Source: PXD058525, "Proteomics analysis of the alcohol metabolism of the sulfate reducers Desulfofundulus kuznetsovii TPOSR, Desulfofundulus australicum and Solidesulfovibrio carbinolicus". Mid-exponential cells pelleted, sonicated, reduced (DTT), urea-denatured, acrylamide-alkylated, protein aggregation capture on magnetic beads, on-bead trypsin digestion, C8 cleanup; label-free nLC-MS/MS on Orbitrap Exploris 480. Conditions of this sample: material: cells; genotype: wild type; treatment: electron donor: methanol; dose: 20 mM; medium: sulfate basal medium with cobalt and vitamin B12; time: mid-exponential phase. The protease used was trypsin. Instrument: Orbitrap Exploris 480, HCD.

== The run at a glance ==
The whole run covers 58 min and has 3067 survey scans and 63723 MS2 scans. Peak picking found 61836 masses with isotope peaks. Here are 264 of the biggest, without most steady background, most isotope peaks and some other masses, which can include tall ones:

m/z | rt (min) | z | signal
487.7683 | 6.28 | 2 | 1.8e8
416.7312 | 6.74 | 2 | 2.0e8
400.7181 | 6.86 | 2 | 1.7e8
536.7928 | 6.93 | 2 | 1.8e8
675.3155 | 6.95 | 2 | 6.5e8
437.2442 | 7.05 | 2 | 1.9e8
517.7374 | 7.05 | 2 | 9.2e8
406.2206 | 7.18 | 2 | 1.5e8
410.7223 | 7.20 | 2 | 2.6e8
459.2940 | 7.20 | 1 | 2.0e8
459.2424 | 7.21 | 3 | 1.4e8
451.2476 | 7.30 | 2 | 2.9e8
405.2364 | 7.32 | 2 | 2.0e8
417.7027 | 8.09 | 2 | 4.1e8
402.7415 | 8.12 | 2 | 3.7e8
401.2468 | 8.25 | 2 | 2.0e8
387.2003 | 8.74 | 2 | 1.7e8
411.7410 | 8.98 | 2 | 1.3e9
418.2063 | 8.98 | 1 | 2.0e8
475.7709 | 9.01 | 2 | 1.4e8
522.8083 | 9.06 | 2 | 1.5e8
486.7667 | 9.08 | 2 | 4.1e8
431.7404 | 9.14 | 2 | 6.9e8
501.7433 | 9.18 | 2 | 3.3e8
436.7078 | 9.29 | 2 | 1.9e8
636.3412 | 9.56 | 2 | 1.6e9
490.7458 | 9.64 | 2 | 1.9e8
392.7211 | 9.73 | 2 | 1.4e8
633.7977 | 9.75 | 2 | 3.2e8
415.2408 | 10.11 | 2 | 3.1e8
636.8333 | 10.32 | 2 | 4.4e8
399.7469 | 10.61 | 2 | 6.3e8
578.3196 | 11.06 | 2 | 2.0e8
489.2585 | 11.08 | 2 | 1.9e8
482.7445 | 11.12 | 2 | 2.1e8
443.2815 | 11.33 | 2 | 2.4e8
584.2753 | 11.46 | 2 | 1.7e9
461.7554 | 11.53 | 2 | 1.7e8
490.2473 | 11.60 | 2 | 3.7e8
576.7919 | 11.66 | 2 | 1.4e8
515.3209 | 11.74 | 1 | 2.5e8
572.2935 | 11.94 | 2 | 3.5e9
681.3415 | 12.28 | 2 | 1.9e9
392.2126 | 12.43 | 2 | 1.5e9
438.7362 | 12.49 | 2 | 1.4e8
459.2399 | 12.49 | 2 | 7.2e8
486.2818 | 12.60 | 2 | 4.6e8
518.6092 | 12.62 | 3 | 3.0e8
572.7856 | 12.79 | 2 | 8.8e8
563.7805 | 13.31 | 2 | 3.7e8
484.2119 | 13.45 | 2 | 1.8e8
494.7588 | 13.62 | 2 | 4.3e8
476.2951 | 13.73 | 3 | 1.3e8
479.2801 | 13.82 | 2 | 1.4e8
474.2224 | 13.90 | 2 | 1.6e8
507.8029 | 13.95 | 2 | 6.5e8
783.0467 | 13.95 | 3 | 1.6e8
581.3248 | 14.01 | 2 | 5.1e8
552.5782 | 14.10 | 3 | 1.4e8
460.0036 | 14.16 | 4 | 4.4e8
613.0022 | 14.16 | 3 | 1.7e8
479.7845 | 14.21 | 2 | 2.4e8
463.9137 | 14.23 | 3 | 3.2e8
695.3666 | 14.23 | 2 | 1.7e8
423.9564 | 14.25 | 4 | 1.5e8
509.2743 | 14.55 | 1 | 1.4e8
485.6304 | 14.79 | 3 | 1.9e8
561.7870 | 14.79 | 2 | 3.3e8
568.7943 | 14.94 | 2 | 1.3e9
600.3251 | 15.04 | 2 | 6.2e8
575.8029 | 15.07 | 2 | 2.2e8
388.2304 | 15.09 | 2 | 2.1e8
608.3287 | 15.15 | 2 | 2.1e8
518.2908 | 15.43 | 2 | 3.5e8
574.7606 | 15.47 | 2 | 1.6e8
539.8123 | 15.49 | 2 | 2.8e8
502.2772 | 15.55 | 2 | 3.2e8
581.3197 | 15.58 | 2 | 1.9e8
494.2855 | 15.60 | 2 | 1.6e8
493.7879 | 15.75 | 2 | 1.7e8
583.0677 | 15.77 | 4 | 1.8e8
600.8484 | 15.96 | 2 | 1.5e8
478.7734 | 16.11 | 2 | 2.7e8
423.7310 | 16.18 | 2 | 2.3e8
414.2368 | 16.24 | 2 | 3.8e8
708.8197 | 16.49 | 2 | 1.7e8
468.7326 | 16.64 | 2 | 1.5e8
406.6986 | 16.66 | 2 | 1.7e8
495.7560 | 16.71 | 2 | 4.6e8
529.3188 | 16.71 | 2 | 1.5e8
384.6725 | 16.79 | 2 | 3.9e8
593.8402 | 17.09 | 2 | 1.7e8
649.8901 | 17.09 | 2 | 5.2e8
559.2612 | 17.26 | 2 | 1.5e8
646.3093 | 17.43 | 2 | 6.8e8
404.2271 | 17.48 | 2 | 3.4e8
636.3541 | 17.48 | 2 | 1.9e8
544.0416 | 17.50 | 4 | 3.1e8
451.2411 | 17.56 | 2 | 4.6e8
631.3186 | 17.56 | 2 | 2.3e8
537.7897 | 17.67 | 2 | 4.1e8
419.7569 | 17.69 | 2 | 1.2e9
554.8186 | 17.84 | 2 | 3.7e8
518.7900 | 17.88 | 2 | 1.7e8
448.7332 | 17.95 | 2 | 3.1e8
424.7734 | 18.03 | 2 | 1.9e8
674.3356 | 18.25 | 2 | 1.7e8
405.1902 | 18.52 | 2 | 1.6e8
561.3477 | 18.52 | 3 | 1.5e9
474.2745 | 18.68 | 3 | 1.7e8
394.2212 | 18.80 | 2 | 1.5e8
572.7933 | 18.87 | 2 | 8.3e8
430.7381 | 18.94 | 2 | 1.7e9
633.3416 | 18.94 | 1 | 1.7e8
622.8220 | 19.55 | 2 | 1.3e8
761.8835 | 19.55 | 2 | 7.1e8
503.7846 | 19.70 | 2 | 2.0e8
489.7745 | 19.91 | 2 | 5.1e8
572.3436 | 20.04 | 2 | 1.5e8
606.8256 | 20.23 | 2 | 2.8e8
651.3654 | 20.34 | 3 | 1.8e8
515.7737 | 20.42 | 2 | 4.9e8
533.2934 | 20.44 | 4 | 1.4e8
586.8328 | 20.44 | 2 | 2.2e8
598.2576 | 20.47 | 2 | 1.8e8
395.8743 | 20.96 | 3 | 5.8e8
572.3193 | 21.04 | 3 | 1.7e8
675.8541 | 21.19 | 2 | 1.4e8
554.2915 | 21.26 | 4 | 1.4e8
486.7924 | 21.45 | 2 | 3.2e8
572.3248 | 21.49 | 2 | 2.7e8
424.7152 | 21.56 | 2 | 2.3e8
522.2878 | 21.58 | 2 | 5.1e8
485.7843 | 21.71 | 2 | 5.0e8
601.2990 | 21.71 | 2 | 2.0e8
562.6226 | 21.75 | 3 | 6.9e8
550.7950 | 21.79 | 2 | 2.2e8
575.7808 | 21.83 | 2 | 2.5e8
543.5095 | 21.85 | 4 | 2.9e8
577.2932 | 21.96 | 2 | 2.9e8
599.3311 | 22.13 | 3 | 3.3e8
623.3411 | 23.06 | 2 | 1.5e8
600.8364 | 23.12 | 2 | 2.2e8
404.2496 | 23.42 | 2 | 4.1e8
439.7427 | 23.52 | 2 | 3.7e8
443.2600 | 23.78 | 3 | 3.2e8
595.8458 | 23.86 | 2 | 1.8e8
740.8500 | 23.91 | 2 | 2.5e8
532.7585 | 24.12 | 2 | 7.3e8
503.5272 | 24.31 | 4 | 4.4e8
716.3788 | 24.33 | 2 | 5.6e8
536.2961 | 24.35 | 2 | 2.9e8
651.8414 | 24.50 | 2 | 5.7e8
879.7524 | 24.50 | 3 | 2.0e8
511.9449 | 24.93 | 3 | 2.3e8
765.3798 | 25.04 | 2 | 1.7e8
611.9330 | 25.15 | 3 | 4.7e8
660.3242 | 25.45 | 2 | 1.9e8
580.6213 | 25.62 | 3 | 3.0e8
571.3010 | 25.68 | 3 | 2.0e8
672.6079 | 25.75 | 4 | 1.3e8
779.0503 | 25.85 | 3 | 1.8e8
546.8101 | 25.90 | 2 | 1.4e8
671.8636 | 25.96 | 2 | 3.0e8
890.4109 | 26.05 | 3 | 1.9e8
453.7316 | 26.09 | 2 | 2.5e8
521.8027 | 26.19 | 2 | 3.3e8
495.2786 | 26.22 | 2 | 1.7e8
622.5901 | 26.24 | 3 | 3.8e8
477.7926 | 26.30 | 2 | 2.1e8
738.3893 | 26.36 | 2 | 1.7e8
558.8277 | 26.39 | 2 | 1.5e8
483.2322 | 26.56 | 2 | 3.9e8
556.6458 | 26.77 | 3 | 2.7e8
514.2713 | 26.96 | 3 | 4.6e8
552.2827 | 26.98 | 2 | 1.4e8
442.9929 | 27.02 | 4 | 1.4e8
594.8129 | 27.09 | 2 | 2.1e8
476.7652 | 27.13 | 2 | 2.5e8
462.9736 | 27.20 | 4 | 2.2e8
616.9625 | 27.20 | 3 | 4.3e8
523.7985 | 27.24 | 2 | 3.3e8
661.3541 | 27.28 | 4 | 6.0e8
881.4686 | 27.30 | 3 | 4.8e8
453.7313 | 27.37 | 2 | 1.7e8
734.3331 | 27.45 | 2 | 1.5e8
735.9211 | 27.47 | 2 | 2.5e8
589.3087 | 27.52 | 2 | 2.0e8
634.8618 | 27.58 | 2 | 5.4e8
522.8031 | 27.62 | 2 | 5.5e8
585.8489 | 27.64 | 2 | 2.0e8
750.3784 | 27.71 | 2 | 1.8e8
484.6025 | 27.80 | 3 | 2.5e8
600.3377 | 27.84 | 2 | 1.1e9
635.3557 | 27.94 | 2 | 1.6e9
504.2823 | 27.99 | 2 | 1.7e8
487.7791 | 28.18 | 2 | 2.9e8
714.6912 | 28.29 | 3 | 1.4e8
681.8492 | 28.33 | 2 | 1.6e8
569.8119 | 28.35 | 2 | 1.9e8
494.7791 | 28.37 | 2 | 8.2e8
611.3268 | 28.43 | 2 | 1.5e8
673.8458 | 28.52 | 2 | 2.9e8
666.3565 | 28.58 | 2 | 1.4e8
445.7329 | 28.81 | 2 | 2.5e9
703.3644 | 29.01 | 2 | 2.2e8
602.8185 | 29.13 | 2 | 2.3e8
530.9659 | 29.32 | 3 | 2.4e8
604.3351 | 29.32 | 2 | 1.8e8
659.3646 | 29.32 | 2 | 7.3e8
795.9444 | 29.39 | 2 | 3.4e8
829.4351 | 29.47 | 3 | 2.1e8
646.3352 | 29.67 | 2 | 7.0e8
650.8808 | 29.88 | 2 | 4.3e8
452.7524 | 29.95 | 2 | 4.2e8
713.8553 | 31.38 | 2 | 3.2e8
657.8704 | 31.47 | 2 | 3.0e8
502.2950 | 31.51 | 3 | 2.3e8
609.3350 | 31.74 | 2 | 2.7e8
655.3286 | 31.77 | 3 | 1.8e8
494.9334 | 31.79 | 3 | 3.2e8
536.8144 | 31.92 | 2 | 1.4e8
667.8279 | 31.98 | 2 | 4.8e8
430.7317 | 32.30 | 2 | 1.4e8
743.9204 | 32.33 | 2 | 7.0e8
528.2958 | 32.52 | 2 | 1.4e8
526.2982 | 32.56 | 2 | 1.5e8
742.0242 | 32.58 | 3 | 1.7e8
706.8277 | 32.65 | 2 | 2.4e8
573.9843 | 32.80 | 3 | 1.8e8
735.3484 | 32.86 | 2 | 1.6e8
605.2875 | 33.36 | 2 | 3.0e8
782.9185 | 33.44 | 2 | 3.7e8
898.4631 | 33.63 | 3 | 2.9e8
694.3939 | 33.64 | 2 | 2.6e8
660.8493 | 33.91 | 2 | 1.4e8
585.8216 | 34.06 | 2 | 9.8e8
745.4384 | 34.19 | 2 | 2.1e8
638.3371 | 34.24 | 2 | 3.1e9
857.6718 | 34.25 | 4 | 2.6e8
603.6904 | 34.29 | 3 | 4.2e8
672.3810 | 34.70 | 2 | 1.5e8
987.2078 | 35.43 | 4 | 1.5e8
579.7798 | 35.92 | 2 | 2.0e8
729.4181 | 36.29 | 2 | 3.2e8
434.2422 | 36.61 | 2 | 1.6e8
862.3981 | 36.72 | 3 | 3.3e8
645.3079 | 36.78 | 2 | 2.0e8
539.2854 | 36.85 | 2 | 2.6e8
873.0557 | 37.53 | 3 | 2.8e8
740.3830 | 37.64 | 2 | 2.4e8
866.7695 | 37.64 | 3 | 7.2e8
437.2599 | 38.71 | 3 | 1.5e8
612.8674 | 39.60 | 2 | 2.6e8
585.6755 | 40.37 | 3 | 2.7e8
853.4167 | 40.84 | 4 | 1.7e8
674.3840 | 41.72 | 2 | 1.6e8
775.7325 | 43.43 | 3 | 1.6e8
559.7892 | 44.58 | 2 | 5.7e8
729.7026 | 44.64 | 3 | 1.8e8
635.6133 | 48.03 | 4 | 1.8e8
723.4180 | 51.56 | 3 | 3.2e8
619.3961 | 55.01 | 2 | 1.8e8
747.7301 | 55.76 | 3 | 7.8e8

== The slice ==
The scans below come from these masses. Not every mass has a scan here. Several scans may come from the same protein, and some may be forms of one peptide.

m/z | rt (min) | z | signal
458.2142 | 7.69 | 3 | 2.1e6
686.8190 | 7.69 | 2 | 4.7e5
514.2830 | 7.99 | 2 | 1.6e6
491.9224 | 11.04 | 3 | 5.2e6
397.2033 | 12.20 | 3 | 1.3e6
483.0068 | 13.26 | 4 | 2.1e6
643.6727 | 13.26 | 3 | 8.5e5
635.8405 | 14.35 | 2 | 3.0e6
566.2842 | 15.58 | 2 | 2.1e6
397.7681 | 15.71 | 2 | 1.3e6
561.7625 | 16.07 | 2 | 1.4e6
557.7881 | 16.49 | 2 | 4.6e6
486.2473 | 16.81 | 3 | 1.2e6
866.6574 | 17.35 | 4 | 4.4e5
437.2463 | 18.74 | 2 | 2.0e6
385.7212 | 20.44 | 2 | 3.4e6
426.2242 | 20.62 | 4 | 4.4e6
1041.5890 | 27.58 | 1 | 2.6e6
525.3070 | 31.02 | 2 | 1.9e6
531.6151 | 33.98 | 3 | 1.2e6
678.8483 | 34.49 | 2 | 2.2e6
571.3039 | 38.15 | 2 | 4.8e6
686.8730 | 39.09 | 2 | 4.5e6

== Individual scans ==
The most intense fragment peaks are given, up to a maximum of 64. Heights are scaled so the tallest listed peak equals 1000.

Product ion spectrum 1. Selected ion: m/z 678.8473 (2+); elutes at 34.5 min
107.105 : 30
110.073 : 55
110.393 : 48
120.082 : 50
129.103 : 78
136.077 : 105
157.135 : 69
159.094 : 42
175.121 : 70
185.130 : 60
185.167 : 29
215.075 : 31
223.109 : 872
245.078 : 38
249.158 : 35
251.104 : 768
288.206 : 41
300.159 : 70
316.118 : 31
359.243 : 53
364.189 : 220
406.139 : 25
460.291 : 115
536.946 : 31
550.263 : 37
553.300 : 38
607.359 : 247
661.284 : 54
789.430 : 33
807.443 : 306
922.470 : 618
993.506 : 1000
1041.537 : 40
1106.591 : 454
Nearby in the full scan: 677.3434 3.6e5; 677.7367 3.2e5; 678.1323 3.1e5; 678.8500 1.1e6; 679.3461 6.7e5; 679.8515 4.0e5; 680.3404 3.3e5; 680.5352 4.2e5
Peaks accounted for: y1 = 175.121, y2 = 288.206, y3 = 359.243, y4 = 460.291, y5 = 607.359, y7 = 807.443, y8 = 922.470, y9 = 993.506, y10 = 1106.591, b2 = 251.104, b3 = 364.189, y7-H2O = 789.430, b6-H2O = 661.284, a2 = 223.109, int(LA-CO) = 157.135, int(LA) = 185.130, int(DE) = 245.078, int(LAD) = 300.159, int(ADE) = 316.118, imm(F) = 120.082, imm(Y) = 136.077
Best match: SYLADEAFTALR
Estimated confidence: 0.99

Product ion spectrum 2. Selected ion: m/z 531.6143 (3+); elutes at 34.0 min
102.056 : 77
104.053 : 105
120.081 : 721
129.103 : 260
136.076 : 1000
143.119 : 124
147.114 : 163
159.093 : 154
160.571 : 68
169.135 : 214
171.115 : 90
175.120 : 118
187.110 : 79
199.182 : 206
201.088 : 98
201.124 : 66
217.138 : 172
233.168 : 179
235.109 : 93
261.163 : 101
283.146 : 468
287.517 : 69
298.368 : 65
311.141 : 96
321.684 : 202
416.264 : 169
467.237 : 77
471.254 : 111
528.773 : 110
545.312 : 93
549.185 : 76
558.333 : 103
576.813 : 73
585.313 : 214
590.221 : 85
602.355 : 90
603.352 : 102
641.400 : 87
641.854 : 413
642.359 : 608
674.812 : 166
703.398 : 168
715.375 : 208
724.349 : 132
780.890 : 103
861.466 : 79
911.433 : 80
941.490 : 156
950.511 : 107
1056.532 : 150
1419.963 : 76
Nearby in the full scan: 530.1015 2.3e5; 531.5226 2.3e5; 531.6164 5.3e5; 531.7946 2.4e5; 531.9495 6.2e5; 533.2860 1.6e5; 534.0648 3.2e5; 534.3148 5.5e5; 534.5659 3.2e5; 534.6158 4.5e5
Peaks accounted for: y1 = 147.114, y7 = 941.490, y7 2+ = 471.254, y8 = 1056.532, y8 2+ = 528.773, y9 2+ = 585.313, y10 2+ = 641.854, b2 = 311.141, y1-H2O = 129.103, y5-NH3 = 724.349, a2 = 283.146, int(SL) = 201.124, int(FL-CO) = 233.168, int(FL) = 261.163, imm(F) = 120.081, imm(Y) = 136.076, imm(W) = 159.093, y10 2+ iso1 = 642.359
Best match: YFLLDSLDRHWK
Estimated confidence: 0.99

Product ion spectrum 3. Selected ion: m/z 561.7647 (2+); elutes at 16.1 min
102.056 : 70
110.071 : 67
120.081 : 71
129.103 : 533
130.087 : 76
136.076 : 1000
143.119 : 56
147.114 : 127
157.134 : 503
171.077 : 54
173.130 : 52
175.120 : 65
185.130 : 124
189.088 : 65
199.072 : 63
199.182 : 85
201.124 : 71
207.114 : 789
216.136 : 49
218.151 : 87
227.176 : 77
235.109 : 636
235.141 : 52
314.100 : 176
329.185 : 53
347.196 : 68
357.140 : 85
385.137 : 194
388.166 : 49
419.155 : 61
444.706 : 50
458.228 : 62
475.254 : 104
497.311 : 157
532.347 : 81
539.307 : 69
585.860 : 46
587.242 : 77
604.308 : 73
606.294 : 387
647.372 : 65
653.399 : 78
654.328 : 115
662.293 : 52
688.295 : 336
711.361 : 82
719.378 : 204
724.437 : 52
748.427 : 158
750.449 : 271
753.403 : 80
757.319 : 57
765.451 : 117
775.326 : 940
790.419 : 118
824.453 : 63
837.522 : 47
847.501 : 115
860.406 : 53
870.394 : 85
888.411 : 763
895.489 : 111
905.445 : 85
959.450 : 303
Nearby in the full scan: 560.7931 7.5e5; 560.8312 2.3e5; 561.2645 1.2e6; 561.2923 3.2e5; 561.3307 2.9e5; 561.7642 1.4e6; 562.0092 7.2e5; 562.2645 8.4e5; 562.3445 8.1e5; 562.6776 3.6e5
Peaks accounted for: y1 = 147.114, y2 = 218.151, y3 = 347.196, y4 = 475.254, y5 = 606.294, y6 = 719.378, y7 = 790.419, y8 = 905.445, b7 = 775.326, y1-H2O = 129.103, y1-NH3 = 130.087, y2-NH3 = 201.124, y3-H2O = 329.185, y4-NH3 = 458.228, y8-NH3 = 888.411, b2-H2O = 199.072, b3-H2O = 314.100, b4-H2O = 385.137, b7-H2O = 757.319, a1 = 102.056, a2 = 189.088
Best match: ESDALMQEAK at M+1
Estimated confidence: 0.99

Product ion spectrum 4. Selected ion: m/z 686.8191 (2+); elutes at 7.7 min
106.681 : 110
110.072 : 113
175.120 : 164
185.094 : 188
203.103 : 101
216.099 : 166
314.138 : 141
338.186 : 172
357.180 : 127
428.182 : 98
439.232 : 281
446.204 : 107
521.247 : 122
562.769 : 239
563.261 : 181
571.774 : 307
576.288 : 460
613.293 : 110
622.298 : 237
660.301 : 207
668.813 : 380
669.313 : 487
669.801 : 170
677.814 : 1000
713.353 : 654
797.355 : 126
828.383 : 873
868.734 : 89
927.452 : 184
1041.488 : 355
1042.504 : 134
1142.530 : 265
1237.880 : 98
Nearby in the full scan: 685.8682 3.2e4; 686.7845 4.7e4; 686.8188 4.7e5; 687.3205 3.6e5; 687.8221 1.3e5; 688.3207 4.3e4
Peaks accounted for: y1 = 175.120, y2 = 338.186, y3 = 439.232, y4 = 576.288, y5 = 713.353, y5 2+ = 357.180, y6 = 828.383, y7 = 927.452, y8 = 1041.488, y8 2+ = 521.247, y9 = 1142.530, y9 2+ = 571.774, y10 2+ = 622.298, b7 = 797.355, y9-H2O 2+ = 562.769, y9-NH3 2+ = 563.261, y10-H2O 2+ = 613.293, b3-H2O = 314.138, b4-H2O = 428.182, a2 = 203.103, prec-H2O 2+ = 677.814, int(TN) = 216.099, imm(H) = 110.072
Best match: ETTNVDHHTYR
Estimated confidence: 0.99

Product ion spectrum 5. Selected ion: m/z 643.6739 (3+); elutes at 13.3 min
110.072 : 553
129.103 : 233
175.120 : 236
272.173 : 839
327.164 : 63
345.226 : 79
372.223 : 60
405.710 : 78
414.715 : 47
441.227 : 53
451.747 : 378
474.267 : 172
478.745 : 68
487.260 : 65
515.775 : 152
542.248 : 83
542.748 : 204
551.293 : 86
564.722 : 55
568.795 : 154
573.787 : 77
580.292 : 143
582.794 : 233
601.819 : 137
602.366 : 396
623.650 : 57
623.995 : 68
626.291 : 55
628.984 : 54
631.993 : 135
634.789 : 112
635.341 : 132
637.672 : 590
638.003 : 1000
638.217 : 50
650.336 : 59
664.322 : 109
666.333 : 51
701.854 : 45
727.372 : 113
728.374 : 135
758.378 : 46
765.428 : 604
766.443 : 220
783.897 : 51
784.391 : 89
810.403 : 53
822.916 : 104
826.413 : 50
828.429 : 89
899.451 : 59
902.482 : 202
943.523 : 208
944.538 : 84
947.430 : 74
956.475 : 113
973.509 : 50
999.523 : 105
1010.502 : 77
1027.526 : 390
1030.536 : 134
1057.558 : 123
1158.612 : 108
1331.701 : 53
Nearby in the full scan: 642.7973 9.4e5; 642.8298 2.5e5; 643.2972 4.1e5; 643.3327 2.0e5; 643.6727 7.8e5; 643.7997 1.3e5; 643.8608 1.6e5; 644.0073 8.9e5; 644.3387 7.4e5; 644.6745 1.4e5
Peaks accounted for: y1 = 175.120, y3 = 345.226, y4 = 474.267, y5 = 602.366, y6 = 765.428, y7 = 902.482, y7 2+ = 451.747, y8 = 973.509, y8 2+ = 487.260, y9 = 1030.536, y9 2+ = 515.775, y10 2+ = 551.293, y11 2+ = 601.819, y12 2+ = 666.333, y13 2+ = 701.854, y15 2+ = 822.916, b6 = 727.372, b7 = 828.429, b7 2+ = 414.715, b8 = 899.451, b9 = 956.475, b9 2+ = 478.745, b10 = 1027.526, b11 2+ = 582.794, b12 2+ = 664.322, b13 2+ = 728.374, b7-H2O = 810.403, b7-H2O 2+ = 405.710, b8-H2O 2+ = 441.227, b10-NH3 = 1010.502, b11-H2O 2+ = 573.787, b14-H2O 2+ = 783.897, b14-NH3 2+ = 784.391, a10 = 999.523, prec-H2O 3+ = 637.672, prec-NH3 3+ = 638.003, imm(H) = 110.072
Best match: QRELAETAGAHYKEVAR
Estimated confidence: 0.99

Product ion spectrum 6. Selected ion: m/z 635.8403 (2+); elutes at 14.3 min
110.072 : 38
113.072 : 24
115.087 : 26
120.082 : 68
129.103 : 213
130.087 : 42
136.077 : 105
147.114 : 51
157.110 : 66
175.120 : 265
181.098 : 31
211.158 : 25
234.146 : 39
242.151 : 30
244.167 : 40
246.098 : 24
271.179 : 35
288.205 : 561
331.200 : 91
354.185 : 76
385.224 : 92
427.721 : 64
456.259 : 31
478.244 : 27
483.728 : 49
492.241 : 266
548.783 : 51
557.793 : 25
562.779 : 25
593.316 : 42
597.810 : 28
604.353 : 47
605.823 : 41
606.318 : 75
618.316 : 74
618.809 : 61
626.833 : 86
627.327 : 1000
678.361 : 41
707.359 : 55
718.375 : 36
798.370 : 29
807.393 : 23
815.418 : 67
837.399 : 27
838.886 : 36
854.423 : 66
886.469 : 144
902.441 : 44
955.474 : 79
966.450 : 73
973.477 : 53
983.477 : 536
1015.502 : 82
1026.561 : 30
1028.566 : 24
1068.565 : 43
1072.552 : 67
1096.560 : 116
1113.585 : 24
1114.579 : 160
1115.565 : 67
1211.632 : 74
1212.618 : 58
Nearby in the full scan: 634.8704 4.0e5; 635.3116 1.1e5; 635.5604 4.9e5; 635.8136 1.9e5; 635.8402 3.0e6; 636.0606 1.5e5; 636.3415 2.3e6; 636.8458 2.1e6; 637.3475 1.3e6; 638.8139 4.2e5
Peaks accounted for: y1 = 175.120, y2 = 288.205, y5 = 678.361, y6 = 815.418, y7 = 886.469, y8 = 1015.502, y9 = 1114.579, y9 2+ = 557.793, b3 = 385.224, b4 = 456.259, b5 = 593.316, b6 = 707.359, b6 2+ = 354.185, b7 = 854.423, b7 2+ = 427.721, b8 = 983.477, b8 2+ = 492.241, b9 = 1096.560, b9 2+ = 548.783, y1-H2O = 157.110, y2-NH3 = 271.179, b7-NH3 = 837.399, b8-NH3 = 966.450, b8-NH3 2+ = 483.728, a8 = 955.474, a9 = 1068.565, prec-H2O 2+ = 626.833, prec-NH3 2+ = 627.327, imm(H) = 110.072, imm(F) = 120.082
Best match: RVEAHNFEIR
Estimated confidence: 0.99

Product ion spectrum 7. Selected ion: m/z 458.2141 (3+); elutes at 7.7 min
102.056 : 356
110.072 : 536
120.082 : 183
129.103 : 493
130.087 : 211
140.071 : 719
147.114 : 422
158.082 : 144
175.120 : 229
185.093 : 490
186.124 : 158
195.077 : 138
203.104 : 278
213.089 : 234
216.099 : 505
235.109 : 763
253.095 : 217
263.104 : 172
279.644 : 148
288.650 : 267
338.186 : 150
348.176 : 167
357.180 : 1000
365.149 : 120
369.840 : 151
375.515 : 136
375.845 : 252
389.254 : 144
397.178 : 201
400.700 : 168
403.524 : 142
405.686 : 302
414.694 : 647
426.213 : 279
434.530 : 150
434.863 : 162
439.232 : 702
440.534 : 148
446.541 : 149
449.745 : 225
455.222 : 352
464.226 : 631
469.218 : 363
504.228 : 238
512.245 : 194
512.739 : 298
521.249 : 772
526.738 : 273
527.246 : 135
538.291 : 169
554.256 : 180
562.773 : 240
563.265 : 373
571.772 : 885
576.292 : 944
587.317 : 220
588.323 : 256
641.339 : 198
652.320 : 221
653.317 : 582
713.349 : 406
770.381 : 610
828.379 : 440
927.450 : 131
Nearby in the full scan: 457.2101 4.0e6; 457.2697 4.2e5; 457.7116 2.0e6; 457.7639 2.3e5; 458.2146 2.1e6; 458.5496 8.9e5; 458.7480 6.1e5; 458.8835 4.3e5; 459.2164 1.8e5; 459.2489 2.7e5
Same neutral mass as scan 4, at another charge and at about the same time. The peaks in common include scan 4's y3, y4, y5, y5 2+, y6, y7, y8 2+ and y9 2+.
Peaks accounted for: y1 = 175.120, y2 = 338.186, y3 = 439.232, y4 = 576.292, y4 2+ = 288.650, y5 = 713.349, y5 2+ = 357.180, y6 = 828.379, y6 2+ = 414.694, y7 = 927.450, y7 2+ = 464.226, y8 2+ = 521.249, y9 2+ = 571.772, y4-H2O 2+ = 279.644, y5-H2O 2+ = 348.176, y6-H2O 2+ = 405.686, y7-H2O 2+ = 455.222, y8-H2O 2+ = 512.245, y8-NH3 2+ = 512.739, y9-H2O 2+ = 562.773, y9-NH3 2+ = 563.265, b2-H2O = 213.089, b5-H2O = 527.246, a1 = 102.056, a2 = 203.104, int(TN) = 216.099, int(DH) = 253.095, imm(H) = 110.072
Best match: ETTNVDHHTYR
Estimated confidence: 0.99

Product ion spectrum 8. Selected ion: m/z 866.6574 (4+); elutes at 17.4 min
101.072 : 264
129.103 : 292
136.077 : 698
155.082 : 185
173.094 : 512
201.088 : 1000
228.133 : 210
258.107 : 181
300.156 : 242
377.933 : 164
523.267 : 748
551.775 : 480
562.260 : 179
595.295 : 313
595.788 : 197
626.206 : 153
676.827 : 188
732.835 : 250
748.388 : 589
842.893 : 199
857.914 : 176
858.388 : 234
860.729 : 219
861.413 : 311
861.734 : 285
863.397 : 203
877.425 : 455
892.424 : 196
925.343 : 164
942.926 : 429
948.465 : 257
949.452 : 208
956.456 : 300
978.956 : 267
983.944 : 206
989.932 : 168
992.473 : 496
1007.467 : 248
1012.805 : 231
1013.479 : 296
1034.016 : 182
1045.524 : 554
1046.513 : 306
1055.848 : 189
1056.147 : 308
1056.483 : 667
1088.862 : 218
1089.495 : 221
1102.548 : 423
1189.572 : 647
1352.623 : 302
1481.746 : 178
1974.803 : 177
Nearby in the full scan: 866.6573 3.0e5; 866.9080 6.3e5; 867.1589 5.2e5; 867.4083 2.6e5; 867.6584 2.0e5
Peaks accounted for: y7 = 748.388, y8 = 877.425, y9 = 948.465, y10 = 1045.524, y10 2+ = 523.267, y11 = 1102.548, y11 2+ = 551.775, y12 = 1189.572, y12 2+ = 595.295, y13 = 1352.623, y13 2+ = 676.827, y27 3+ = 1012.805, b2 = 201.088, b3 = 300.156, b9 = 1089.495, b16 2+ = 942.926, b17 2+ = 992.473, b18 2+ = 1056.483, y1-H2O = 129.103, b17-NH3 2+ = 983.944, a2 = 173.094, int(GP) = 155.082, imm(Q) = 101.072, imm(Y) = 136.077
Best match: AEVQEQEFQHKDETANVQYSGPAESAEDAKK
Estimated confidence: 0.90

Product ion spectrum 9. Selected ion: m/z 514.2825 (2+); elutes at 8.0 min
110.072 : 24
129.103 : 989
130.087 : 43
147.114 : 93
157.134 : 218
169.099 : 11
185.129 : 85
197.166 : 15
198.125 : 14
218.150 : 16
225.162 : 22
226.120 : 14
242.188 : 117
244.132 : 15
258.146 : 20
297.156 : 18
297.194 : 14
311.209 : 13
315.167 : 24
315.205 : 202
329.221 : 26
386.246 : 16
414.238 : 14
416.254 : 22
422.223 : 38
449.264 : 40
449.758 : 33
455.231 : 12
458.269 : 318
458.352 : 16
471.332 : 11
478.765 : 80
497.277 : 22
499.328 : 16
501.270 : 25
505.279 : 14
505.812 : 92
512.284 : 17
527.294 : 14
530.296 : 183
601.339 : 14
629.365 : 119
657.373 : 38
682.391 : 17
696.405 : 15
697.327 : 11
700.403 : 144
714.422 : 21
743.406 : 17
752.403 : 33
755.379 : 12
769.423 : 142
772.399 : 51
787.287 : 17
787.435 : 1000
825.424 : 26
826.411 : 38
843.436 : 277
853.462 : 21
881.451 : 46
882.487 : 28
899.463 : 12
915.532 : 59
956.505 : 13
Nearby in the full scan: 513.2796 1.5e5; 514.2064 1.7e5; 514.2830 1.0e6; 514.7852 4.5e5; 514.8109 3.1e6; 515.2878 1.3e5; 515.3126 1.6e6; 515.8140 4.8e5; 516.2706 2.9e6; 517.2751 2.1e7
Peaks accounted for: y1 = 147.114, y4 = 501.270, y5 = 657.373, y6 = 772.399, y7 = 843.436, y7 2+ = 422.223, y8 2+ = 478.765, b2 = 185.129, b5 = 527.294, b7 = 752.403, b8 = 881.451, y1-H2O = 129.103, y1-NH3 = 130.087, y2-H2O = 258.146, y6-NH3 = 755.379, y7-H2O = 825.424, y7-NH3 = 826.411, a2 = 157.134, a8 = 853.462, prec-H2O 2+ = 505.279
Best match: ALADRPQEK
Estimated confidence: 0.99
Looks chimeric with: IKSAVGGTPAK, charge 2, m/z 514.81; its peaks: y2 = 218.150, b2 = 242.188, y3 = 315.205, b3 = 329.221, y4 = 416.254, b5 = 499.328, y6 = 530.296, y7 = 629.365, y8 = 700.403, b8 = 714.422, y9 = 787.435, y10 = 915.532

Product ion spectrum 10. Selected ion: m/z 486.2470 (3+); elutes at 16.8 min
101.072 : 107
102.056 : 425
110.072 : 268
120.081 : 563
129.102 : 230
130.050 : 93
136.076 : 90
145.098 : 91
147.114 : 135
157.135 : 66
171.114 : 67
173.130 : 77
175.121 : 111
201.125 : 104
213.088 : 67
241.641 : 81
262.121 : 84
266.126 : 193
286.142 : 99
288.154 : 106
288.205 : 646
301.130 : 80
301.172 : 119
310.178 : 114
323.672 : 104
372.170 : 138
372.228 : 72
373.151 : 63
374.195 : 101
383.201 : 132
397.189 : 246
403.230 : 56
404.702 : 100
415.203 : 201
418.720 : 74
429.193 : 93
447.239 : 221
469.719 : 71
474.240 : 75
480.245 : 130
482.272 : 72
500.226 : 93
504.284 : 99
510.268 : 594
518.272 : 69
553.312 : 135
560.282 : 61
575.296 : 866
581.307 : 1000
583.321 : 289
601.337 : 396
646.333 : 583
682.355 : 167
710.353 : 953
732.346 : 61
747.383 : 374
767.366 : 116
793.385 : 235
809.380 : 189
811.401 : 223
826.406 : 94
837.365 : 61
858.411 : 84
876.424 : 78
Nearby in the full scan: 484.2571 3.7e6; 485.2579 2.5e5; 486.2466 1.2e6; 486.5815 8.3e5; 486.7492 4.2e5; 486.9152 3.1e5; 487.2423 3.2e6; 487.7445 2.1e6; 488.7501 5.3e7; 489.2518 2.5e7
Peaks accounted for: y1 = 147.114, y2 = 310.178, y3 = 447.239, y4 = 518.272, y5 = 575.296, y5 2+ = 288.154, y6 = 646.333, y6 2+ = 323.672, y7 = 747.383, y7 2+ = 374.195, y8 = 876.424, y9 2+ = 474.240, b3 = 397.189, b4 = 510.268, b5 = 581.307, b6 = 710.353, b7 = 811.401, y1-H2O = 129.102, y8-H2O = 858.411, b7-H2O = 793.385, a4 = 482.272, a5 = 553.312, a6 = 682.355, prec-H2O 3+ = 480.245, int(GAH) = 266.126, int(HY) = 301.130, int(AHY) = 372.170, int(GAHY) = 429.193, imm(Q) = 101.072, imm(E) = 102.056, imm(H) = 110.072, imm(Y) = 136.076
Best match: [Gln->pyro-Glu]-QRELAETAGAHYK
Estimated confidence: 0.99

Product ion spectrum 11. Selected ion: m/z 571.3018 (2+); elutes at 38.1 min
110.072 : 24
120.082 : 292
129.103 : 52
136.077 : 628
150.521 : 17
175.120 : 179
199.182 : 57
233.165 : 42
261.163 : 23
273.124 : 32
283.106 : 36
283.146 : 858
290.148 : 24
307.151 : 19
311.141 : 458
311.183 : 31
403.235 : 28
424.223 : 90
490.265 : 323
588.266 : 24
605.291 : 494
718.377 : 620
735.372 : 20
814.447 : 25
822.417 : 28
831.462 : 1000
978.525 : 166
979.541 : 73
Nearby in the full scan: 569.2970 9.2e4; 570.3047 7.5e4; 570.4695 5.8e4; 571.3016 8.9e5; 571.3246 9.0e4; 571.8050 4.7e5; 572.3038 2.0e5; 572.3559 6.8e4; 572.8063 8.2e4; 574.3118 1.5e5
Relative to scan 2, the neutral mass is about 451.23 Da lighter. Shared peaks include scan 2's b2. Shifted by that mass: that scan's y7 to 490.265 (y4 here), y8 to 605.291 (y5 here).
Peaks accounted for: y1 = 175.120, y2 = 290.148, y3 = 403.235, y4 = 490.265, y5 = 605.291, y6 = 718.377, y7 = 831.462, y8 = 978.525, b2 = 311.141, b3 = 424.223, y2-NH3 = 273.124, y5-NH3 = 588.266, a2 = 283.146, int(FL-CO) = 233.165, int(FL) = 261.163, imm(F) = 120.082, imm(Y) = 136.077
Best match: YFLLDSLDR
Estimated confidence: 0.99

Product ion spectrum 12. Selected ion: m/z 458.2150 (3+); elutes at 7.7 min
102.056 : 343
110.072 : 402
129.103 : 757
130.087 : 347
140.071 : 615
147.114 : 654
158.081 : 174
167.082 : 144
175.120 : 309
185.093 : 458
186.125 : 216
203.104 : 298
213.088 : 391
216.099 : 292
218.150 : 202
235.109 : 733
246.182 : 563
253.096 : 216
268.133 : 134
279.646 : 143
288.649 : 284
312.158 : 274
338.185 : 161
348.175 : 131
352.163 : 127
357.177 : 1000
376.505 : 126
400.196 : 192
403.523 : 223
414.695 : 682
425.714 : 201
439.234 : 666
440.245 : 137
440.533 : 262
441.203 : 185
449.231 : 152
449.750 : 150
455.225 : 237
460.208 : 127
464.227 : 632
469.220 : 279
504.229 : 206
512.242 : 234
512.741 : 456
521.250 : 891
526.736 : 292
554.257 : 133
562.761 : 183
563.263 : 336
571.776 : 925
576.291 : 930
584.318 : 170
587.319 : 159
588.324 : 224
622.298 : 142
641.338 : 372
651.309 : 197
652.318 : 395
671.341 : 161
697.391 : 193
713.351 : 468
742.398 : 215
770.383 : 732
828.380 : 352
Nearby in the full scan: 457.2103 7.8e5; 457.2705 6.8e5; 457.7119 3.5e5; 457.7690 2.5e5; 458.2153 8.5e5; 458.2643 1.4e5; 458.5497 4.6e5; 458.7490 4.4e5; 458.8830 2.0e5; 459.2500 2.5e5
The same neutral mass as scan 4, in a different charge state and at about the same time. Recurring here: scan 4's y3, y4, y5, y5 2+, y6, y8 2+, y9 2+ and y10 2+.
Peaks accounted for: y1 = 175.120, y2 = 338.185, y3 = 439.234, y4 = 576.291, y4 2+ = 288.649, y5 = 713.351, y5 2+ = 357.177, y6 = 828.380, y6 2+ = 414.695, y7 2+ = 464.227, y8 2+ = 521.250, y9 2+ = 571.776, y10 2+ = 622.298, y4-H2O 2+ = 279.646, y5-H2O 2+ = 348.175, y7-H2O 2+ = 455.225, y8-H2O 2+ = 512.242, y8-NH3 2+ = 512.741, y9-H2O 2+ = 562.761, y9-NH3 2+ = 563.263, b2-H2O = 213.088, a1 = 102.056, a2 = 203.104, int(TN) = 216.099, int(DH) = 253.096, int(VDH) = 352.163, imm(H) = 110.072
Best match: ETTNVDHHTYR
Estimated confidence: 0.99

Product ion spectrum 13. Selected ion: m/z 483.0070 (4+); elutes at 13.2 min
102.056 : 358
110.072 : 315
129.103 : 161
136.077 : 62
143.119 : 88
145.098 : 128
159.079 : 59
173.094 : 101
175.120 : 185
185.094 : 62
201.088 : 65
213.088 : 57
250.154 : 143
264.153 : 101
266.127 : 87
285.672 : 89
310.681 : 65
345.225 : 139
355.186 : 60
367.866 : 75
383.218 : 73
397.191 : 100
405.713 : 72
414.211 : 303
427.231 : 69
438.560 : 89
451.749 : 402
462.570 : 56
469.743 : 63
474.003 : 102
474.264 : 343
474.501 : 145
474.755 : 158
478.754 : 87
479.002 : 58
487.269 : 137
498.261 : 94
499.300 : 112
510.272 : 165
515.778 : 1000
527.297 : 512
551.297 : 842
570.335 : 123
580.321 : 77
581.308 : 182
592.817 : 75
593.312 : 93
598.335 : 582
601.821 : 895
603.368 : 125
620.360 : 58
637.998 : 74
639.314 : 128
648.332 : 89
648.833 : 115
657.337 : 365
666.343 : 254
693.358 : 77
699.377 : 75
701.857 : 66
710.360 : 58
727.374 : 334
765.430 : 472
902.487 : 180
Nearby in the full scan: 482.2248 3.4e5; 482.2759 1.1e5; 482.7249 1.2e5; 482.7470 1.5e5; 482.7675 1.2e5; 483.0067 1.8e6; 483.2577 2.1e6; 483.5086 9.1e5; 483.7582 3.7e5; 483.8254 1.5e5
Same neutral mass as scan 5, at another charge and at about the same time. The peaks in common include that scan's y7, y7 2+, y8 2+, y9 2+, y10 2+, y11 2+, y12 2+ and y13 2+.
Peaks accounted for: y1 = 175.120, y3 = 345.225, y6 = 765.430, y6 2+ = 383.218, y7 = 902.487, y7 2+ = 451.749, y8 2+ = 487.269, y9 2+ = 515.778, y10 2+ = 551.297, y10 3+ = 367.866, y11 2+ = 601.821, y12 2+ = 666.343, y13 2+ = 701.857, b3 = 414.211, b4 = 527.297, b4 2+ = 264.153, b5 = 598.335, b6 = 727.374, y11-H2O 2+ = 592.817, y11-NH3 2+ = 593.312, y12-H2O 2+ = 657.337, b4-NH3 = 510.272, b5-H2O = 580.321, b5-NH3 = 581.308, b6-H2O 2+ = 355.186, b7-H2O 2+ = 405.713, b9-H2O 2+ = 469.743, a4 = 499.300, a5 = 570.335, prec-NH3 4+ = 478.754, int(TA-CO) = 145.098, int(TA) = 173.094, int(AE) = 201.088, int(GAH) = 266.127, imm(E) = 102.056, imm(H) = 110.072, imm(Y) = 136.077, prec-NH3 4+ iso1 = 479.002
Best match: QRELAETAGAHYKEVAR
Estimated confidence: 0.99

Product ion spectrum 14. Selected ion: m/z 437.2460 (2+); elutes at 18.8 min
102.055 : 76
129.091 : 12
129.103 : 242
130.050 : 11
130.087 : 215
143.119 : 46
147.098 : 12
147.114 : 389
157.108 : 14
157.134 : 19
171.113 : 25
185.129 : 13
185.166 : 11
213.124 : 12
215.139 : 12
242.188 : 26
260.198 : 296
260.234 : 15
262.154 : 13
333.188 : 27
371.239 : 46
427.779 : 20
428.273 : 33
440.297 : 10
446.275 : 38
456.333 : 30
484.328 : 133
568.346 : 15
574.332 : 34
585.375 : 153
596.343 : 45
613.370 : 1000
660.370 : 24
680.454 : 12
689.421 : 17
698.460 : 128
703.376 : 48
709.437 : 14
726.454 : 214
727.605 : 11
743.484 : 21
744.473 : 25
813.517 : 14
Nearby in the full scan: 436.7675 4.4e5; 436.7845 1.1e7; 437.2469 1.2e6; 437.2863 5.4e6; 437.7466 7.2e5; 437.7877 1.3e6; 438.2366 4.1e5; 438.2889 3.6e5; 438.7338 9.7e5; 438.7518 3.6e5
Peaks accounted for: y2 = 262.154, y3 = 333.188, y4 = 446.275, y5 = 574.332, y6 = 703.376, b2 = 171.113, y1-H2O = 157.108, a2 = 143.119, imm(E) = 102.055
Best match: GLEQLASR
Estimated confidence: 0.90
Looks chimeric with: RLTLEIK, charge 2, m/z 436.78; its peaks: y1 = 147.114, y2 = 260.198, b3 = 371.239, b4 = 484.328, b5 = 613.370, b6 = 726.454

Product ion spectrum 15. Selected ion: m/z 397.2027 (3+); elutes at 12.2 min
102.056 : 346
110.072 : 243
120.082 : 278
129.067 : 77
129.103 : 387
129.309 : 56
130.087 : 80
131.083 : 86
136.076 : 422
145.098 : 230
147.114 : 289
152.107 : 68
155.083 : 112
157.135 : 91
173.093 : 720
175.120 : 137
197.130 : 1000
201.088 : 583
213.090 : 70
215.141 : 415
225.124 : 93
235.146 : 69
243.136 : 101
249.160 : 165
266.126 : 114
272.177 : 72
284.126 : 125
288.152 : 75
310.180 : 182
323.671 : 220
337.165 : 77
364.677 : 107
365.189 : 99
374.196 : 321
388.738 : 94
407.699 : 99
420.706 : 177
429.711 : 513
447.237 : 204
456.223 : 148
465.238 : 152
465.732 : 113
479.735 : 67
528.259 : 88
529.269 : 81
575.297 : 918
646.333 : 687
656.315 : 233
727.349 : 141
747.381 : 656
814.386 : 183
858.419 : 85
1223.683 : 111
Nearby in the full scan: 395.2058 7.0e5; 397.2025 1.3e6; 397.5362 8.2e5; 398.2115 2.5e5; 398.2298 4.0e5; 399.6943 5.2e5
Against scan 10, the neutral mass is about 267.13 Da lighter. Shared peaks include that scan's y2, y3, y5, y5 2+, y6, y6 2+, y7 and y7 2+. Moved by the same mass: that scan's b4 to 243.136 (b2 here).
Peaks accounted for: y1 = 147.114, y2 = 310.180, y3 = 447.237, y5 = 575.297, y5 2+ = 288.152, y6 = 646.333, y6 2+ = 323.671, y7 = 747.381, y7 2+ = 374.196, b2 = 243.136, y1-H2O = 129.103, y1-NH3 = 130.087, y7-H2O 2+ = 365.189, y8-H2O = 858.419, y8-H2O 2+ = 429.711, b2-H2O = 225.124, a1 = 102.056, a2 = 215.141, int(AG) = 129.067, int(TA-CO) = 145.098, int(TA-H2O) = 155.083, int(TA) = 173.093, int(AE) = 201.088, int(GAH) = 266.126, int(AGAH) = 337.165, imm(H) = 110.072, imm(Y) = 136.076
Best match: ELAETAGAHYK
Estimated confidence: 0.99

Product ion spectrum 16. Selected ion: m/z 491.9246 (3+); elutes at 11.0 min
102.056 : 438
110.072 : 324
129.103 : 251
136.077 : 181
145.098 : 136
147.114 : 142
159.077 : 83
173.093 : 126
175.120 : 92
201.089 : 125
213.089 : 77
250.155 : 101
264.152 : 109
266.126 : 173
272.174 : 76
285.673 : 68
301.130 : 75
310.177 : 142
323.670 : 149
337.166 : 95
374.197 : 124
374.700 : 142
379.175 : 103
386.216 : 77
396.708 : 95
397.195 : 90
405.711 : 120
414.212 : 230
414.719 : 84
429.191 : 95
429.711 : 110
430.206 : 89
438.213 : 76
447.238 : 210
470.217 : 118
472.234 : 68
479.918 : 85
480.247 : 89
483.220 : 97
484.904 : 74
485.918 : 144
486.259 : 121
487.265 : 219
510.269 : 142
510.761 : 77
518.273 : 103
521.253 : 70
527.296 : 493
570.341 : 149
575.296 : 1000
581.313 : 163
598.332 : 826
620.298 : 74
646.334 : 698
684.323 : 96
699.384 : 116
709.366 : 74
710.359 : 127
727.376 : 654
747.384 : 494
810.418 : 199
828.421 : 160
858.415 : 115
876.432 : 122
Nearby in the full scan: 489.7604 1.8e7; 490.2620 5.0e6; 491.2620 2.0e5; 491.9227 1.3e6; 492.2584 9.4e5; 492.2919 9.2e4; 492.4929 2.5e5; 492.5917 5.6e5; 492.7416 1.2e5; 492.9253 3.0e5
Relative to scan 10, the neutral mass is about 17.03 Da heavier. The peaks in common include scan 10's y3, y4, y5, y6, y6 2+, y7, y7 2+ and y8. Moved by the same mass: scan 10's b3 to 414.212, b4 to 527.296, b5 to 598.332, b6 to 727.376, b7 to 828.421.
Peaks accounted for: y1 = 147.114, y2 = 310.177, y3 = 447.238, y4 = 518.273, y5 = 575.296, y6 = 646.334, y6 2+ = 323.670, y7 = 747.384, y7 2+ = 374.197, y8 = 876.432, b3 = 414.212, b4 = 527.296, b4 2+ = 264.152, b5 = 598.332, b6 = 727.376, b7 = 828.421, b7 2+ = 414.719, y1-H2O = 129.103, y3-NH3 = 430.206, y8-H2O = 858.415, y8-H2O 2+ = 429.711, b4-NH3 = 510.269, b5-NH3 = 581.313, b6-H2O = 709.366, b6-NH3 = 710.359, b7-H2O = 810.418, b7-H2O 2+ = 405.711, a3 = 386.216, a5 = 570.341, a6 = 699.384, prec-H2O 3+ = 485.918, int(TA-CO) = 145.098, int(TA) = 173.093, int(AE) = 201.089, int(GAH) = 266.126, int(HY) = 301.130, int(AGAH) = 337.166, int(GAHY) = 429.191, imm(E) = 102.056, imm(H) = 110.072, imm(Y) = 136.077
Best match: QRELAETAGAHYK
Estimated confidence: 0.99

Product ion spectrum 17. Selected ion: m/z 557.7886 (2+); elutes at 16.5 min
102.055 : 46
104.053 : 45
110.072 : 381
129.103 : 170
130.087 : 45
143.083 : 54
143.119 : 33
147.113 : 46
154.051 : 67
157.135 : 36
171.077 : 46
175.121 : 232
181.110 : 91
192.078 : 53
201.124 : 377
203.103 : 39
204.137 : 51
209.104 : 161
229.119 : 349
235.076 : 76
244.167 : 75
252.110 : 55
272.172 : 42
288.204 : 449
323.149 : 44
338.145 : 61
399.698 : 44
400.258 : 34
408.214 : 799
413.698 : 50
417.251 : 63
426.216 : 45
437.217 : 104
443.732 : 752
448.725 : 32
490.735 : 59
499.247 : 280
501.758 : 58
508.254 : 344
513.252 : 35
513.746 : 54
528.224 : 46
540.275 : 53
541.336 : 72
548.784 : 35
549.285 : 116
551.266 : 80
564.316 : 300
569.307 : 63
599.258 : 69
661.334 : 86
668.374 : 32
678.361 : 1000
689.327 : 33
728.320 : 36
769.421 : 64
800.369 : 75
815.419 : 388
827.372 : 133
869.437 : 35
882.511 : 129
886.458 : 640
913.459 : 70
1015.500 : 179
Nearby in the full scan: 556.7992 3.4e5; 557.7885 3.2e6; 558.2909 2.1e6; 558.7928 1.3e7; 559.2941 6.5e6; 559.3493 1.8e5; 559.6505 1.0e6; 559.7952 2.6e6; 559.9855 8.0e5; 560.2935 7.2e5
Compared with scan 6, the neutral mass is about 156.10 Da lighter. Recurring here: that scan's y1, y2, y5, y6, y7 and y8. Moved by the same mass: scan 6's b3 to 229.119 (b2 here), b5 to 437.217 (b4 here), b6 to 551.266 (b5 here), b8 to 827.372 (b7 here).
Peaks accounted for: y1 = 175.121, y2 = 288.204, y3 = 417.251, y4 = 564.316, y5 = 678.361, y6 = 815.419, y6 2+ = 408.214, y7 = 886.458, y7 2+ = 443.732, y8 = 1015.500, y8 2+ = 508.254, b2 = 229.119, b4 = 437.217, b5 = 551.266, b7 = 827.372, y5-NH3 = 661.334, y6-NH3 2+ = 399.698, y7-NH3 = 869.437, y8-H2O 2+ = 499.247, a2 = 201.124, prec-H2O 2+ = 548.784, int(AH-CO) = 181.110, int(AH) = 209.104, int(HN) = 252.110, int(AHN) = 323.149, int(EAH) = 338.145, int(HNFE) = 528.224, imm(E) = 102.055, imm(H) = 110.072
Best match: VEAHNFEIR
Estimated confidence: 0.99

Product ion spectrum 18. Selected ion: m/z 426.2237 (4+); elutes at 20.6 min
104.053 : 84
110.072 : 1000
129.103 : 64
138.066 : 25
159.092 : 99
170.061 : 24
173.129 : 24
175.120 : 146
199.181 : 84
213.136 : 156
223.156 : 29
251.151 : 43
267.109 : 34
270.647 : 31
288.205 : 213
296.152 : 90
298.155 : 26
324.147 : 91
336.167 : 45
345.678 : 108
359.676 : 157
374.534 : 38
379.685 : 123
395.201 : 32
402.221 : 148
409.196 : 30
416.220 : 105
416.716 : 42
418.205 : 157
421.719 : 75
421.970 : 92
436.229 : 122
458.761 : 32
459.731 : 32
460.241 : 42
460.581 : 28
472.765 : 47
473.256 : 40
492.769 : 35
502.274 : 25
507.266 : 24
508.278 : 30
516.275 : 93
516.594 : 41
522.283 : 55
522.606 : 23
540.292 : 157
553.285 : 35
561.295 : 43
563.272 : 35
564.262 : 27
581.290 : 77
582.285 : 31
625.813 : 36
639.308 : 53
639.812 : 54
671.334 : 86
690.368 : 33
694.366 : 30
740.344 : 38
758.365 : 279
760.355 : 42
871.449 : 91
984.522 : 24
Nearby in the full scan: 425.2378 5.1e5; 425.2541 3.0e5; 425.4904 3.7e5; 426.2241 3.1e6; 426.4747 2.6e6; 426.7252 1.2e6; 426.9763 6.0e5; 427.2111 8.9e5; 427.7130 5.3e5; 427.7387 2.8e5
Peaks accounted for: y1 = 175.120, y2 = 288.205, y3 2+ = 213.136, y4 = 540.292, y4 2+ = 270.647, y5 = 671.334, y5 2+ = 336.167, y6 = 758.365, y6 2+ = 379.685, y7 = 871.449, y7 2+ = 436.229, y8 = 984.522, y8 2+ = 492.769, y9 2+ = 561.295, y9 3+ = 374.534, y10 2+ = 625.813, y11 3+ = 460.241, y12 3+ = 522.283, b2 = 324.147, b4 = 581.290, b5 2+ = 359.676, b6 2+ = 416.220, b7 2+ = 472.765, b8 2+ = 516.275, b10 2+ = 639.308, y6-H2O = 740.344, b4-H2O = 563.272, b4-NH3 = 564.262, b8-H2O 2+ = 507.266, a2 = 296.152, prec-H2O 4+ = 421.719, prec-NH3 4+ = 421.970, int(HL-CO) = 223.156, int(HL) = 251.151, int(EH) = 267.109, imm(M) = 104.053, imm(H) = 110.072, imm(W) = 159.092, b10 2+ iso1 = 639.812
Best match: HWKEHLLSMDHLR
Estimated confidence: 0.99

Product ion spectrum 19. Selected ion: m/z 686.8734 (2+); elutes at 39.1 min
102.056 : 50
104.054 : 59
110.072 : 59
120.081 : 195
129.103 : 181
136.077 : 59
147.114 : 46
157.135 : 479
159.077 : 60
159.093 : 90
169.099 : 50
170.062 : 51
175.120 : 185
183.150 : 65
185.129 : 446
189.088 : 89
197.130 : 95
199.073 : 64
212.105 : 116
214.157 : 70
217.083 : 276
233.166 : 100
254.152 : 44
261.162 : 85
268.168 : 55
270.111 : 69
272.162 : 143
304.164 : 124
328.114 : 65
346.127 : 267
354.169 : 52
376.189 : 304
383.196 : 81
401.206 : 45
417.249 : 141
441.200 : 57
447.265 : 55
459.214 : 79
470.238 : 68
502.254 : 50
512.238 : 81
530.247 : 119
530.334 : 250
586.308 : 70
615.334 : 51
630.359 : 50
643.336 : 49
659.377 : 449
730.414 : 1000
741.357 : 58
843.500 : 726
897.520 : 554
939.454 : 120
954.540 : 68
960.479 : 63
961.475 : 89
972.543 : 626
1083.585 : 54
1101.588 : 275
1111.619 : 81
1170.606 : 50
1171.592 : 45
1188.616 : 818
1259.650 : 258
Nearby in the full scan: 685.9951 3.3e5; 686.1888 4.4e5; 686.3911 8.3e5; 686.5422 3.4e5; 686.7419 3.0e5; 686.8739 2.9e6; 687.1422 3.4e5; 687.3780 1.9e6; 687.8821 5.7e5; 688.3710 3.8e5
Peaks accounted for: y1 = 175.120, y2 = 304.164, y3 = 417.249, y4 = 530.334, y5 = 659.377, y6 = 730.414, y7 = 843.500, y8 = 972.543, y9 = 1101.588, y10 = 1188.616, y11 = 1259.650, b2 = 185.129, b3 = 272.162, b4 = 401.206, b5 = 530.247, b6 = 643.336, y8-H2O = 954.540, y9-H2O = 1083.585, y10-H2O = 1170.606, y10-NH3 = 1171.592, b3-H2O = 254.152, b4-H2O = 383.196, b5-H2O = 512.238, a2 = 157.135, a5 = 502.254, a6 = 615.334, int(AS) = 159.077, int(SE-CO) = 189.088, int(SE-H2O) = 199.073, int(SE) = 217.083, int(SEE-H2O) = 328.114, int(SEE) = 346.127, int(SEEL) = 459.214, imm(E) = 102.056
Best match: LASEELAELLER
Estimated confidence: 0.99
Looks chimeric with: FLDVPAVAELAAR, charge 2, m/z 686.39; its peaks: b2 = 261.162, b3 = 376.189, y6 = 630.359, y9 = 897.520, y11 = 1111.619

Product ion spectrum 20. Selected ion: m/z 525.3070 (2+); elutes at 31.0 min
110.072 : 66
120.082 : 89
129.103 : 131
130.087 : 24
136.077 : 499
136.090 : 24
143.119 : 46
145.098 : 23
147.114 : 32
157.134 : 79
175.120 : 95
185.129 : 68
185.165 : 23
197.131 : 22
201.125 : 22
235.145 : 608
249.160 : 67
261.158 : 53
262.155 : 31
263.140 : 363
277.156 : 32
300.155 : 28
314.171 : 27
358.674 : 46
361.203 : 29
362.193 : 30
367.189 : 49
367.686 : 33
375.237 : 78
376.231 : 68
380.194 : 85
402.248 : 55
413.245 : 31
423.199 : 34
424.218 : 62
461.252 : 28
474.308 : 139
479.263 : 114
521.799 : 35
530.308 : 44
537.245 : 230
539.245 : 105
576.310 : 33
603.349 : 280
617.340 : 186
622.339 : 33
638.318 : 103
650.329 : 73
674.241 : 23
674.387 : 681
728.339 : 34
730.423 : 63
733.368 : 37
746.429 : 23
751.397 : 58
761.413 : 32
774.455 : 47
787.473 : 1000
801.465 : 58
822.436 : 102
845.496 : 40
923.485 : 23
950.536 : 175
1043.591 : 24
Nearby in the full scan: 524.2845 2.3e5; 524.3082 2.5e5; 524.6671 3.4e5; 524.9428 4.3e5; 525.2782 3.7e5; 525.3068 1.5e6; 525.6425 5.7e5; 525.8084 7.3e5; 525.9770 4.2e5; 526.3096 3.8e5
Peaks accounted for: y1 = 175.120, y2 = 262.155, y3 = 375.237, y4 = 474.308, y5 = 603.349, y6 = 674.387, y7 = 787.473, y8 = 950.536, b2 = 263.140, b5 = 576.310, a2 = 235.145, int(LA-CO) = 157.134, int(LA) = 185.129, int(LS) = 201.125, int(YL-CO) = 249.160, int(YL) = 277.156, int(AEV) = 300.155, int(LAE) = 314.171, int(LAEV) = 413.245, imm(Y) = 136.077
Best match: VYLAEVLSR
Estimated confidence: 0.99
Looks chimeric with: ELHVPVVALSQLNR, charge 3, m/z 525.64; its peaks: b3 = 380.194, y3 = 402.248, b4 = 479.263, y4 = 530.308, y5 = 617.340, y6 = 730.423, b7 = 774.455, y7 = 801.465, b8 = 845.496

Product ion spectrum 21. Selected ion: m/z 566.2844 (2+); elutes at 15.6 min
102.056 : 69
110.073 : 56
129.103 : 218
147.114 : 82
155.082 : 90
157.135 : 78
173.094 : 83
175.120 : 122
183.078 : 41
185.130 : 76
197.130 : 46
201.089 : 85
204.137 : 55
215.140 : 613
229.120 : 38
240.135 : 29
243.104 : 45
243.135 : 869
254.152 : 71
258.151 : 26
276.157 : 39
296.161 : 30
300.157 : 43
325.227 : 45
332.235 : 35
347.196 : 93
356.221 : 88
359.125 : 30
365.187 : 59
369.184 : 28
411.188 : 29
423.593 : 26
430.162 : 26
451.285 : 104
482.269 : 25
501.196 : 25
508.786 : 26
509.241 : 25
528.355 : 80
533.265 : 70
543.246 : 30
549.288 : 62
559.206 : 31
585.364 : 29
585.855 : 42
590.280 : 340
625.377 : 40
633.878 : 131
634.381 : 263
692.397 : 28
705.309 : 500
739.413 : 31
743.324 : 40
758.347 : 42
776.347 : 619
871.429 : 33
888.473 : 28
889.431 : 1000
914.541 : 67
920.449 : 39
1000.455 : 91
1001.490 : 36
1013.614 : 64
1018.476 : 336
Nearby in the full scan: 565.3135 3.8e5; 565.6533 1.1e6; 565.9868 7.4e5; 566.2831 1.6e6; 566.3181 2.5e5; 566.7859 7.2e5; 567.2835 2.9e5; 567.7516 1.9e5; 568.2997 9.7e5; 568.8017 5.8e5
Peaks accounted for: y1 = 147.114, y2 = 276.157, y3 = 347.196, y5 = 533.265, y6 = 590.280, y7 = 705.309, y8 = 776.347, y9 = 889.431, y10 = 1018.476, b2 = 243.135, b3 = 356.221, y1-H2O = 129.103, y9-H2O = 871.429, a2 = 215.140, int(LA-CO) = 157.135, int(EA-CO) = 173.094, int(EA-H2O) = 183.078, int(LA) = 185.130, int(EA) = 201.089, int(LAD) = 300.157, int(DGGE) = 359.125, imm(E) = 102.056
Best match: IELADGGEAEK
Estimated confidence: 0.99

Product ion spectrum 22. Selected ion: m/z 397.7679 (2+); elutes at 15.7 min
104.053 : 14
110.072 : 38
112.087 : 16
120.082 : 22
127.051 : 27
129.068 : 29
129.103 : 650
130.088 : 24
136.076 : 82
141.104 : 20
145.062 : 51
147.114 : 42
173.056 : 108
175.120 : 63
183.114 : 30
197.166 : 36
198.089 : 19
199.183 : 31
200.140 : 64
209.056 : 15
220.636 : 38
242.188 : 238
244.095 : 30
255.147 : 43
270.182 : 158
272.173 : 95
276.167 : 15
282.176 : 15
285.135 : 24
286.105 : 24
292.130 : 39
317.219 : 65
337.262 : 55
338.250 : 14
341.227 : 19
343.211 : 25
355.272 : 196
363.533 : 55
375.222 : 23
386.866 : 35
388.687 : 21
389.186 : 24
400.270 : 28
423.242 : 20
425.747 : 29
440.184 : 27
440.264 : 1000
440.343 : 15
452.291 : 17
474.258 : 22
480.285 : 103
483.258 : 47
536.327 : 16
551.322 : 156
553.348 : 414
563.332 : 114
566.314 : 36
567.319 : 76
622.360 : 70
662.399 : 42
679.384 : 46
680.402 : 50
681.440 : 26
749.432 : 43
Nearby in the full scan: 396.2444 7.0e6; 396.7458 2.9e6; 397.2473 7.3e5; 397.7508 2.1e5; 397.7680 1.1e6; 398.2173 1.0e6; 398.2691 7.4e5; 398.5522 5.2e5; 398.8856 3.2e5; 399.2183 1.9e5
Peaks accounted for: y1 = 175.120, y2 = 272.173, y3 = 343.211, y4 = 440.264, y4 2+ = 220.636, y5 = 553.348, y6 = 681.440, y6 2+ = 341.227, b2 = 242.188, b3 = 355.272, y2-NH3 = 255.147, y5-NH3 = 536.327, b3-H2O = 337.262, imm(R-NH3) = 112.087
Best match: LKIPAPR
Estimated confidence: 0.99
Looks chimeric with: NLDTSVYKPR, charge 3, m/z 398.22; its peaks: y3 = 400.270, y4 = 563.332, y5 = 662.399, y6 = 749.432

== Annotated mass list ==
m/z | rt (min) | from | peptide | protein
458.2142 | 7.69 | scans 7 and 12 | ETTNVDHHTYR | RimK family alpha-L-glutamate ligase (A0A4P6HR09)
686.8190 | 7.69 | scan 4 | ETTNVDHHTYR | RimK family alpha-L-glutamate ligase (A0A4P6HR09)
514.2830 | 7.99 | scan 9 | ALADRPQEK | RimK family alpha-L-glutamate ligase (A0A4P6HR09)
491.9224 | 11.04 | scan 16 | QRELAETAGAHYK | secA
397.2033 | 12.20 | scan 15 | ELAETAGAHYK | secA
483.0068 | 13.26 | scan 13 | QRELAETAGAHYKEVAR | secA
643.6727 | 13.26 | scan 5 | QRELAETAGAHYKEVAR | secA
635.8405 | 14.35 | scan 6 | RVEAHNFEIR | secA
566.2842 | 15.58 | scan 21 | IELADGGEAEK | secA
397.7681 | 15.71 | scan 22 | LKIPAPR | RimK family alpha-L-glutamate ligase (A0A4P6HR09)
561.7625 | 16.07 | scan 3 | ESDALMQEAK at M+1 | RimK family alpha-L-glutamate ligase (A0A4P6HR09)
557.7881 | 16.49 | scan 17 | VEAHNFEIR | secA
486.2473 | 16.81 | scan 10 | [Gln->pyro-Glu]-QRELAETAGAHYK | secA
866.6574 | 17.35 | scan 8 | AEVQEQEFQHKDETANVQYSGPAESAEDAKK | secA
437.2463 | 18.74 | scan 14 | GLEQLASR | RimK family alpha-L-glutamate ligase (A0A4P6HR09)
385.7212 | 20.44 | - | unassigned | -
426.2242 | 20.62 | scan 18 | HWKEHLLSMDHLR | secA
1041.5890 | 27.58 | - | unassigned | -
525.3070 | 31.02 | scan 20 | VYLAEVLSR | RimK family alpha-L-glutamate ligase (A0A4P6HR09)
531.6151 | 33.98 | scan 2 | YFLLDSLDRHWK | secA
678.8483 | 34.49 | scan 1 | SYLADEAFTALR | RimK family alpha-L-glutamate ligase (A0A4P6HR09)
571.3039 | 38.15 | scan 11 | YFLLDSLDR | secA
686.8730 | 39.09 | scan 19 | LASEELAELLER | RimK family alpha-L-glutamate ligase (A0A4P6HR09)

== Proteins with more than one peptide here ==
- Scans 1, 3, 4, 7, 9, 12, 14, 19, 20 and 22: 8 peptides of RimK family alpha-L-glutamate ligase (C3Y92_10880, A0A4P6HR09, Solidesulfovibrio carbinolicus). These scans cover residues 27-38, 87-107, 121-128, 247-257, 283-298 and 336-345 of its 489 residues.
- Scans 2, 5, 6, 8, 10, 11, 13, 15, 16, 17, 18 and 21: 10 peptides of Protein translocase subunit SecA (secA, A0A4P6HRF0, Solidesulfovibrio carbinolicus). These scans cover residues 586-595, 671-681, 692-730 and 777-807 of its 838 residues.